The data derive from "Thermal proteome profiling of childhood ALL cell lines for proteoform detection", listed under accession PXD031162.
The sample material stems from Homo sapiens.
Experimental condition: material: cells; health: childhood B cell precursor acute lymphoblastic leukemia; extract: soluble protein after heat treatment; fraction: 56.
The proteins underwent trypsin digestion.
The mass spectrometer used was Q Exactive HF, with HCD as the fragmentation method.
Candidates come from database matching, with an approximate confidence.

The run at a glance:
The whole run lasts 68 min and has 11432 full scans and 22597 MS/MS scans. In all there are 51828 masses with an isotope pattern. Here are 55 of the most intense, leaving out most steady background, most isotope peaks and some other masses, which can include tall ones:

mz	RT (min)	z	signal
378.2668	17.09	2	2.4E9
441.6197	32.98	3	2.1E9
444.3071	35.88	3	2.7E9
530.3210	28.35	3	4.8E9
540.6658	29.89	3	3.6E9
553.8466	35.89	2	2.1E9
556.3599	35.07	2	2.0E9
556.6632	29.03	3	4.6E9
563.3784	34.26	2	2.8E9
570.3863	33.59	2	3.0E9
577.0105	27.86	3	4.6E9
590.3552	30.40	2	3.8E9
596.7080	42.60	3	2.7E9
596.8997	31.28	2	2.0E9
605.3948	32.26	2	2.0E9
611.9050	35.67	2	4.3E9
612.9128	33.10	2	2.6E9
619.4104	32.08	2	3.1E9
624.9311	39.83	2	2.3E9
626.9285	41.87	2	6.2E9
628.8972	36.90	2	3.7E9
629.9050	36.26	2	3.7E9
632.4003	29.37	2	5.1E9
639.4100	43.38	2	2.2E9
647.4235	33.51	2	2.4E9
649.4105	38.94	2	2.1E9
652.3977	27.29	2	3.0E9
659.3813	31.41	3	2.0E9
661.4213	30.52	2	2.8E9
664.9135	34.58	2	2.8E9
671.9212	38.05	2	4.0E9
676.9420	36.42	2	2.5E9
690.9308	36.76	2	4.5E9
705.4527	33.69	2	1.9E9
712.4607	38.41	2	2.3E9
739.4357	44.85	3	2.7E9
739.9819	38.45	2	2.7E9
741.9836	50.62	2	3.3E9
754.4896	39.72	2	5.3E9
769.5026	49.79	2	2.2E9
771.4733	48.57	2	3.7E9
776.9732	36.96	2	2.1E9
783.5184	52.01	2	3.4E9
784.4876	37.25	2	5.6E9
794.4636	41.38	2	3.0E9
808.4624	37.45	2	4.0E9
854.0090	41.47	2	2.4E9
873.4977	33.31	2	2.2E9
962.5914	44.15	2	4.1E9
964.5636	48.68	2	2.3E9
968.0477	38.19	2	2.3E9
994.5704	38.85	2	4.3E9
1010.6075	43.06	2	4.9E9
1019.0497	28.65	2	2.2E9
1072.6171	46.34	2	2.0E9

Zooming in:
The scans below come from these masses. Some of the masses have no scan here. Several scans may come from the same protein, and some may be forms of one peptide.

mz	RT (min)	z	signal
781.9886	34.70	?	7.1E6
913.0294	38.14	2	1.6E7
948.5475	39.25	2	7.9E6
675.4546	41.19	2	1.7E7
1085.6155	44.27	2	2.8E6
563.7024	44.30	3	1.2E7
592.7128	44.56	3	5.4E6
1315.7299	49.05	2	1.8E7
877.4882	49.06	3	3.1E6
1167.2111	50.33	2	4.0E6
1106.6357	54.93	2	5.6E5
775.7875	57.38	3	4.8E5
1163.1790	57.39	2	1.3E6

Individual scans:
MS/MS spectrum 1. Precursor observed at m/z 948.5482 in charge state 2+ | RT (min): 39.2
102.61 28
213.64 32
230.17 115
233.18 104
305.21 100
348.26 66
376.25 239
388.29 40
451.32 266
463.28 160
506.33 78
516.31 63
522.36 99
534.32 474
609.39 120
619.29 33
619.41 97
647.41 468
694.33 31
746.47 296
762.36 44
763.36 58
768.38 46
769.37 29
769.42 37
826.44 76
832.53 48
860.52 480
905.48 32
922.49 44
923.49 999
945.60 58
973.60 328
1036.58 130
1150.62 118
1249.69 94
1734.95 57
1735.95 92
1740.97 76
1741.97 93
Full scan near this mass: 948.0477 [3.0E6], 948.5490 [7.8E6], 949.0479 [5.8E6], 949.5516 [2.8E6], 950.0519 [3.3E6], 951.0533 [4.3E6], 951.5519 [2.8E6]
Annotation:
y6+: 923.49
b6+: 860.52
b3+: 534.32
b4+: 647.41
b7+: 973.60
b5+: 746.47
y1+: 451.32
b1+: 376.25
b2+: 463.28
y7+: 1036.58
y3+: 609.39
y8+: 1150.62
cleaved tag: 305.21
y2+: 522.36
a4+: 619.41
y9+: 1249.69
a3+: 506.33
y5+: 826.44
a1+: 348.26
b3-H2O+: 516.31
a7+: 945.60
a6+: 832.53
y4+: 769.42
y6-H2O+: 905.48
Candidate: (tmtpro)-ASAIVNLPGC(cam)SAK(tmtpro)
Match confidence: very high, 99%
Not ruled out: none
Protein: Coatomer subunit gamma-1 (COPG1, Q9Y678)

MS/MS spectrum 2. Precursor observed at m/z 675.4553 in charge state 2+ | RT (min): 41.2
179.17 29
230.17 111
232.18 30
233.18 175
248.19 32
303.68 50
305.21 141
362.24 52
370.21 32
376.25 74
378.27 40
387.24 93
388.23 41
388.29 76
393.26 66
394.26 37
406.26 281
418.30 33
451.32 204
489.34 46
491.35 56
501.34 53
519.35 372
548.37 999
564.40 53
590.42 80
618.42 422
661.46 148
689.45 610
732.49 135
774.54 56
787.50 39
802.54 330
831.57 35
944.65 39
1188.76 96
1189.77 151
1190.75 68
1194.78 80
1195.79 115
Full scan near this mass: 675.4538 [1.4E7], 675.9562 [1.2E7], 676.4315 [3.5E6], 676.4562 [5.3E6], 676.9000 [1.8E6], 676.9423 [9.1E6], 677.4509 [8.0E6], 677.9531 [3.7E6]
Annotation:
y2+: 548.37
b4+: 689.45
b3+: 618.42
b2+: 519.35
b5+: 802.54
b1+: 406.26
y1+: 451.32
y3+: 661.46
cleaved tag: 305.21
y4+: 732.49
a3+: 590.42
a5+: 774.54
a2+: 491.35
b2-H2O+: 501.34
a1+: 378.27
y6+: 944.65
y5+: 831.57
Candidate: (tmtpro)-TLVALPK(tmtpro)
Match confidence: very high, 99%
Not ruled out: none
Protein: Coatomer subunit gamma-1 (COPG1, Q9Y678)

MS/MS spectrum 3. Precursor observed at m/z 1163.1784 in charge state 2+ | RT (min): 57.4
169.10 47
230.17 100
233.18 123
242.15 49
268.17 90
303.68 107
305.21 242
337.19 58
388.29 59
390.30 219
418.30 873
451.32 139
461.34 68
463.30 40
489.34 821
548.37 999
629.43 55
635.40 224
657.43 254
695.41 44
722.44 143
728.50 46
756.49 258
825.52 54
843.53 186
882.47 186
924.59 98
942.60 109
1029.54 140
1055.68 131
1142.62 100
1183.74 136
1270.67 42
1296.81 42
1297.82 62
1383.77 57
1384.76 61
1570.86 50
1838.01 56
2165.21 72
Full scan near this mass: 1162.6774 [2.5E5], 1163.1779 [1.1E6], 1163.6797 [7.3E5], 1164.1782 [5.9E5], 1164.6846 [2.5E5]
Annotation:
y2+: 548.37
b1+: 418.30
b2+: 489.34
b5+: 756.49
b4+: 657.43
cleaved tag: 305.21
y3+: 635.40
a1+: 390.30
b6+: 843.53
y5+: 882.47
y4+: 722.44
y6+: 1029.54
y1+: 451.32
b9+: 1183.74
b8+: 1055.68
b7+: 942.60
y7+: 1142.62
b7-H2O+: 924.59
internal PAV: 268.17
a2+: 461.34
b10+ isotope: 1297.82
y9+ isotope: 1384.76
y9+: 1383.77
a4+: 629.43
b6-H2O+: 825.52
internal LQ: 242.15
internal AP: 169.10
a5+: 728.50
y8+: 1270.67
b10+: 1296.81
Candidate: (tmtpro)-LAPAVSVLQLFC(cam)SSPK(tmtpro)
Match confidence: very high, 99%
Not ruled out: none
Protein: Coatomer subunit gamma-1 (COPG1, Q9Y678) (or a close relative)

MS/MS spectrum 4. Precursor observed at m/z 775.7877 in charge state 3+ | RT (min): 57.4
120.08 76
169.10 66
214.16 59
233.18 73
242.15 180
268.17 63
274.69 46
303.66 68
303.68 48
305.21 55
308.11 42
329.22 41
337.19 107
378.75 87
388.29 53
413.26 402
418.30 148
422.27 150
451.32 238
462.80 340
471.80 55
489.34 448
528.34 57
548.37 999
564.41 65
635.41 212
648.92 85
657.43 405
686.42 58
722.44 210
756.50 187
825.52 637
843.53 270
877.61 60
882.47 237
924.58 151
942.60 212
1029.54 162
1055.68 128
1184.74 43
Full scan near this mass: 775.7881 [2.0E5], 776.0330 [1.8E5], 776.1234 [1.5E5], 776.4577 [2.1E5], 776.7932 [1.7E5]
The same neutral mass as scan 3, at another charge and at about the same time. Recurring here: scan 3's b7+, b8+, y1+, y2+, y3+, y4+, y5+ and y6+.
Annotation:
y2+: 548.37
b6-H2O+: 825.52
b2+: 489.34
b4+: 657.43
b6+: 843.53
y1+: 451.32
y5+: 882.47
y3+: 635.41
b7+: 942.60
y4+: 722.44
b5+: 756.50
internal LQ: 242.15
y6+: 1029.54
b7-H2O+: 924.58
b1+: 418.30
b8+: 1055.68
imm. F: 120.08
internal AP: 169.10
internal PAV: 268.17
internal LQ-CO: 214.16
cleaved tag: 305.21
y2++: 274.69
internal FC(cam): 308.11
Candidate: (tmtpro)-LAPAVSVLQLFC(cam)SSPK(tmtpro)
Match confidence: very high, 99%
Not ruled out: none
Protein: Coatomer subunit gamma-1 (COPG1, Q9Y678) (or a close relative)

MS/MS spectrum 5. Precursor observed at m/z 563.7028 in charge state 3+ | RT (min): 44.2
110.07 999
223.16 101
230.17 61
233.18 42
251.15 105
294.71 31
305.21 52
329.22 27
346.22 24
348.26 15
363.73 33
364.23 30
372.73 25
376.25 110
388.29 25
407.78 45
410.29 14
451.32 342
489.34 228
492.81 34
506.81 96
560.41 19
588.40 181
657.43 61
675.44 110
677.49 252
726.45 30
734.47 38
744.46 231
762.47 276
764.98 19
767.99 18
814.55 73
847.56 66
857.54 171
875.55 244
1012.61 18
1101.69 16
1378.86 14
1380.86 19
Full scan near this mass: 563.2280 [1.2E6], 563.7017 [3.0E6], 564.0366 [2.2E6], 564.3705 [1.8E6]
Annotation:
imm. H: 110.07
y1+: 451.32
b5+: 762.47
y3+: 677.49
b6+: 875.55
b5-H2O+: 744.46
b2+: 489.34
b3+: 588.40
b6-H2O+: 857.54
b1+: 376.25
b4+: 675.44
internal LH: 251.15
internal LH-CO: 223.16
b7++: 506.81
y4+: 814.55
a6+: 847.56
y9++: 657.43
cleaved tag: 305.21
y4++: 407.78
a5+: 734.47
internal LHL: 364.23
a3+: 560.41
b7+: 1012.61
y7+: 1101.69
a1+: 348.26
Candidate: (tmtpro)-ALVSSLHLLK(tmtpro)
Match confidence: very high, 99%
Not ruled out: none
Protein: Coatomer subunit gamma-1 (COPG1, Q9Y678)

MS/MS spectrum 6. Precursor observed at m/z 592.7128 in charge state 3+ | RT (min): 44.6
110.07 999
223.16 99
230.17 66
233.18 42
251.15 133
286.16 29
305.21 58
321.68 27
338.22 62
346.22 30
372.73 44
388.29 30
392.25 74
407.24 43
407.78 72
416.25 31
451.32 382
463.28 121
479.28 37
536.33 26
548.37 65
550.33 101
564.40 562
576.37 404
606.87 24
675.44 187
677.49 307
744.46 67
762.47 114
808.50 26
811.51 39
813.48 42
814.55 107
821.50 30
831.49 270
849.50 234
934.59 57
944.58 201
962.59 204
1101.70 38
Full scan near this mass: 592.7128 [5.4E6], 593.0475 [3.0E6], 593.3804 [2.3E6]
Against scan 5, this peptide measures about 87.03 Da heavier. The peaks in common include that scan's y1+, y3+, y4+, y4++ and y7+. Moved by the same mass: that scan's b1+ to 463.28 (b2+ here), b2+ to 576.37 (b3+ here), b3+ to 675.44 (b4+ here), b4+ to 762.47 (b5+ here), b5+ to 849.50 (b6+ here).
Annotation:
imm. H: 110.07
y2+: 564.40
b3+: 576.37
y1+: 451.32
y3+: 677.49
b6-H2O+: 831.49
b6+: 849.50
b7+: 962.59
b7-H2O+: 944.58
b4+: 675.44
internal LH: 251.15
b2+: 463.28
b5+: 762.47
y4+: 814.55
b8++: 550.33
internal LH-CO: 223.16
b1+: 392.25
y4++: 407.78
b5-H2O+: 744.46
a3+: 548.37
cleaved tag: 305.21
a7+: 934.59
y7+: 1101.70
a6+: 821.50
b9++: 606.87
Candidate: (tmtpro)-SALVSSLHLLK(tmtpro)
Match confidence: very high, 99%
Not ruled out: none
Protein: Coatomer subunit gamma-1 (COPG1, Q9Y678)

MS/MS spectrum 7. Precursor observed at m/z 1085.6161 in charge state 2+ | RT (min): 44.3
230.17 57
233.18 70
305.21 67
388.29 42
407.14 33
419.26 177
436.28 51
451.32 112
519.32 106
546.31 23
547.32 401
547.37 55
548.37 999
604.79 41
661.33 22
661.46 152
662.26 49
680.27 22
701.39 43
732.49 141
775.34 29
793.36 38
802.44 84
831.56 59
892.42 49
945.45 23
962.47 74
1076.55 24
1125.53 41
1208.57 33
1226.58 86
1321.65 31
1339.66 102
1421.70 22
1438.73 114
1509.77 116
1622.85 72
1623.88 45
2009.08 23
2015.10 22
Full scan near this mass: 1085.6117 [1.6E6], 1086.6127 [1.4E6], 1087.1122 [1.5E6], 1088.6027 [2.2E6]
Compared with scan 2, this peptide measures about 820.32 Da heavier. Shared peaks include that scan's y1+, y2+, y3+, y4+ and y5+. Shifted by that mass: that scan's b1+ to 1226.58 (b8+ here), b2+ to 1339.66 (b9+ here), b3+ to 1438.73 (b10+ here), b4+ to 1509.77 (b11+ here), b5+ to 1622.85 (b12+ here).
Annotation:
y2+: 548.37
b2+: 547.32
b1+: 419.26
y3+: 661.46
y4+: 732.49
b11+: 1509.77
b10+: 1438.73
y1+: 451.32
a2+: 519.32
b9+: 1339.66
b8+: 1226.58
b5+: 802.44
b6+: 962.47
b12+: 1622.85
cleaved tag: 305.21
y5+: 831.56
b4+: 701.39
b7+: 1125.53
b8-H2O+: 1208.57
b9-H2O+: 1321.65
b6-NH3+: 945.45
b10-NH3+: 1421.70
internal PGTC(cam)YT: 680.27
Candidate: (tmtpro)-NQPGTC(cam)YTLVALPK(tmtpro)
Match confidence: very high, 99%
Not ruled out: none
Protein: Coatomer subunit gamma-1 (COPG1, Q9Y678)

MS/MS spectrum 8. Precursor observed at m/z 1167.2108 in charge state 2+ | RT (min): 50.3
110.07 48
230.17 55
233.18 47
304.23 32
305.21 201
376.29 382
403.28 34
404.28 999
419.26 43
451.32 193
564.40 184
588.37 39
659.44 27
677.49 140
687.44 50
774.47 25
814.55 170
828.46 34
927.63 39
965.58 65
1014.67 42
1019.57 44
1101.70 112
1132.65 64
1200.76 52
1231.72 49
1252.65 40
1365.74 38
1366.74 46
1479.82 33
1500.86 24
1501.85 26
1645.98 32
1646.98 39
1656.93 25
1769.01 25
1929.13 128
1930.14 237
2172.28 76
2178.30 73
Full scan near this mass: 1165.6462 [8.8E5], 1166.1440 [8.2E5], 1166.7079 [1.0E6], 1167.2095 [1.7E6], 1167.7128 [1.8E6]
Annotation:
b1+: 404.28
a1+: 376.29
y16+ isotope: 1930.14
cleaved tag: 305.21
y1+: 451.32
y2+: 564.40
y4+: 814.55
y3+: 677.49
y16+: 1929.13
y7+: 1101.70
b9+: 1132.65
y8+: 1200.76
b4+: 687.44
b10+: 1231.72
imm. H: 110.07
b8+: 1019.57
y6+: 1014.67
b3+: 588.37
y13+ isotope: 1646.98
y5+: 927.63
y13+: 1645.98
a4+: 659.44
b15+: 1769.01
b5+: 774.47
b13-H2O+: 1500.86
Candidate: (tmtpro)-VPSVSSSALVSSLHLLK(tmtpro) selected as M+1
Match confidence: very high, 99%
Not ruled out: none
Protein: Coatomer subunit gamma-1 (COPG1, Q9Y678)

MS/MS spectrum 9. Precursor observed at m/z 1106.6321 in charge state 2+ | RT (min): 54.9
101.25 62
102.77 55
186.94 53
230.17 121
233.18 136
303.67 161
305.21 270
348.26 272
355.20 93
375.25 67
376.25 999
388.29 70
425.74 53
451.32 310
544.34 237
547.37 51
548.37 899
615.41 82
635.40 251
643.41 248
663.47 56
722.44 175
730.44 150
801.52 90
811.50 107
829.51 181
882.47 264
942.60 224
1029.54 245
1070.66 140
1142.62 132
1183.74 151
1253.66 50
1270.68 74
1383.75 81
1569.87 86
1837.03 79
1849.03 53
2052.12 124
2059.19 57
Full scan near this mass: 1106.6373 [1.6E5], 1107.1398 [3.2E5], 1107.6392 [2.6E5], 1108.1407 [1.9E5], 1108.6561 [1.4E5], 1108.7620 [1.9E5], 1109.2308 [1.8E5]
Against scan 4, this peptide measures about 113.09 Da lighter. Shared peaks include that scan's y1+, y2+, y3+, y4+, y5+ and y6+. Moved by the same mass: that scan's b2+ to 376.25 (b1+ here), b4+ to 544.34 (b3+ here), b5+ to 643.41 (b4+ here), b6+ to 730.44 (b5+ here), b7+ to 829.51 (b6+ here).
Annotation:
b1+: 376.25
y2+: 548.37
y1+: 451.32
a1+: 348.26
cleaved tag: 305.21
y5+: 882.47
y3+: 635.40
b4+: 643.41
y6+: 1029.54
b3+: 544.34
b7+: 942.60
b6+: 829.51
y4+: 722.44
b9+: 1183.74
b5+: 730.44
b8+: 1070.66
y7+: 1142.62
b6-H2O+: 811.50
internal PAVS: 355.20
a6+: 801.52
y11+: 1569.87
a4+: 615.41
y9+: 1383.75
y14+: 1837.03
y8+: 1270.68
y8-NH3+: 1253.66
Candidate: (tmtpro)-APAVSVLQLFC(cam)SSPK(tmtpro)
Match confidence: very high, 99%
Not ruled out: none
Protein: Coatomer subunit gamma-1 (COPG1, Q9Y678) (or a close relative)

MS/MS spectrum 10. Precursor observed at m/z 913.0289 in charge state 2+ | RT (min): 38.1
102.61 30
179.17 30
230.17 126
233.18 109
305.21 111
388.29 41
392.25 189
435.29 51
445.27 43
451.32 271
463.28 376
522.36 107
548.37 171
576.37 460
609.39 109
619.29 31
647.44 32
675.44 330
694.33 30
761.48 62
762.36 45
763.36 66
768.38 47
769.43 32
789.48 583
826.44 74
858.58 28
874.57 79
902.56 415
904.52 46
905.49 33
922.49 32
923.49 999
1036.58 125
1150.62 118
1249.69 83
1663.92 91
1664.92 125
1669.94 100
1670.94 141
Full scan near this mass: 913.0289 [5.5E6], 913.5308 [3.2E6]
Against scan 1, this peptide measures about 71.04 Da lighter. Recurring here: scan 1's y2+, y3+, y4+, y5+, y6+, y7+, y8+ and y9+. Moved by the same mass: scan 1's b2+ to 392.25 (b1+ here), b3+ to 463.28 (b2+ here), b4+ to 576.37 (b3+ here), b5+ to 675.44 (b4+ here), b6+ to 789.48 (b5+ here).
Annotation:
y6+: 923.49
b5+: 789.48
b3+: 576.37
b6+: 902.56
b2+: 463.28
b4+: 675.44
y1+: 451.32
b1+: 392.25
a3+: 548.37
y7+: 1036.58
y8+: 1150.62
cleaved tag: 305.21
y3+: 609.39
y2+: 522.36
y9+: 1249.69
a6+: 874.57
y5+: 826.44
a5+: 761.48
a2+: 435.29
precursor-NH3++: 904.52
b2-H2O+: 445.27
y6-H2O+: 905.49
y4+: 769.43
a4+: 647.44
Candidate: (tmtpro)-SAIVNLPGC(cam)SAK(tmtpro)
Match confidence: very high, 99%
Not ruled out: none
Protein: Coatomer subunit gamma-1 (COPG1, Q9Y678)

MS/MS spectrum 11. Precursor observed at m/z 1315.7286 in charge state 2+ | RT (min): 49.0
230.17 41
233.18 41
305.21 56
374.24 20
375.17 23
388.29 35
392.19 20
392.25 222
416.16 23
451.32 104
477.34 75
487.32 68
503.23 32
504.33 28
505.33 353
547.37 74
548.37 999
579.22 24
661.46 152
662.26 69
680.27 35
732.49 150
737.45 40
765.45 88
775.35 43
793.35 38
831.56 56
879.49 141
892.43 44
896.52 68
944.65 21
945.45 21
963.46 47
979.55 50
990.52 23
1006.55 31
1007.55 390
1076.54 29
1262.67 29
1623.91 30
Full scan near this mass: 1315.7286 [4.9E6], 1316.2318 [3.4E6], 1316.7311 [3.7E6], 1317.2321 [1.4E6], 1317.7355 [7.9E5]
Compared with scan 7, the neutral mass is about 460.22 Da heavier. Shared peaks include scan 7's y1+, y2+, y3+, y4+ and y5+. Shifted by that mass: that scan's b1+ to 879.49 (b5+ here), b2+ to 1007.55 (b6+ here), b5+ to 1262.67 (b9+ here).
Annotation:
y2+: 548.37
b6+: 1007.55
b2+: 505.33
b1+: 392.25
y3+: 661.46
y4+: 732.49
b5+: 879.49
y1+: 451.32
b4+: 765.45
a2+: 477.34
b2-H2O+: 487.32
cleaved tag: 305.21
y5+: 831.56
a6+: 979.55
a4+: 737.45
internal PGTC(cam)YT: 680.27
internal PYNQ: 503.23
y12+: 1623.91
b9+: 1262.67
internal PGTC(cam)Y: 579.22
internal PYN: 375.17
b6-NH3+: 990.52
internal PGTC(cam): 416.16
y6+: 944.65
Candidate: (tmtpro)-SLPYNQPGTC(cam)YTLVALPK(tmtpro)
Match confidence: very high, 99%
Not ruled out: none
Protein: Coatomer subunit gamma-1 (COPG1, Q9Y678)

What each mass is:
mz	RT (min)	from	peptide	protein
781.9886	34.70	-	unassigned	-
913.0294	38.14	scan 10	(tmtpro)-SAIVNLPGC(cam)SAK(tmtpro)	COPG1
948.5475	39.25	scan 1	(tmtpro)-ASAIVNLPGC(cam)SAK(tmtpro)	COPG1
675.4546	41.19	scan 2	(tmtpro)-TLVALPK(tmtpro)	COPG1
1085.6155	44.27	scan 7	(tmtpro)-NQPGTC(cam)YTLVALPK(tmtpro)	COPG1
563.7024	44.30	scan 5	(tmtpro)-ALVSSLHLLK(tmtpro)	COPG1
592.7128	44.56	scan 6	(tmtpro)-SALVSSLHLLK(tmtpro)	COPG1
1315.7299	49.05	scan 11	(tmtpro)-SLPYNQPGTC(cam)YTLVALPK(tmtpro)	COPG1
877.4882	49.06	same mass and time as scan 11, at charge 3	(tmtpro)-SLPYNQPGTC(cam)YTLVALPK(tmtpro)	COPG1
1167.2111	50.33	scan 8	(tmtpro)-VPSVSSSALVSSLHLLK(tmtpro) selected as M+1	COPG1
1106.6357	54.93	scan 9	(tmtpro)-APAVSVLQLFC(cam)SSPK(tmtpro)	COPG1 (or a close relative)
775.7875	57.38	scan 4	(tmtpro)-LAPAVSVLQLFC(cam)SSPK(tmtpro)	COPG1 (or a close relative)
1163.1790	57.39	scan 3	(tmtpro)-LAPAVSVLQLFC(cam)SSPK(tmtpro)	COPG1 (or a close relative)

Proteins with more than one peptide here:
- Scans 1, 2, 3, 4, 5, 6, 7, 8, 9, 10 and 11: 10 peptides of Coatomer subunit gamma-1 (COPG1, Q9Y678). These scans cover residues 152-168, 271-283, 285-300 and 697-714 of its 874 residues. 2 of the peptides could also come from a close relative.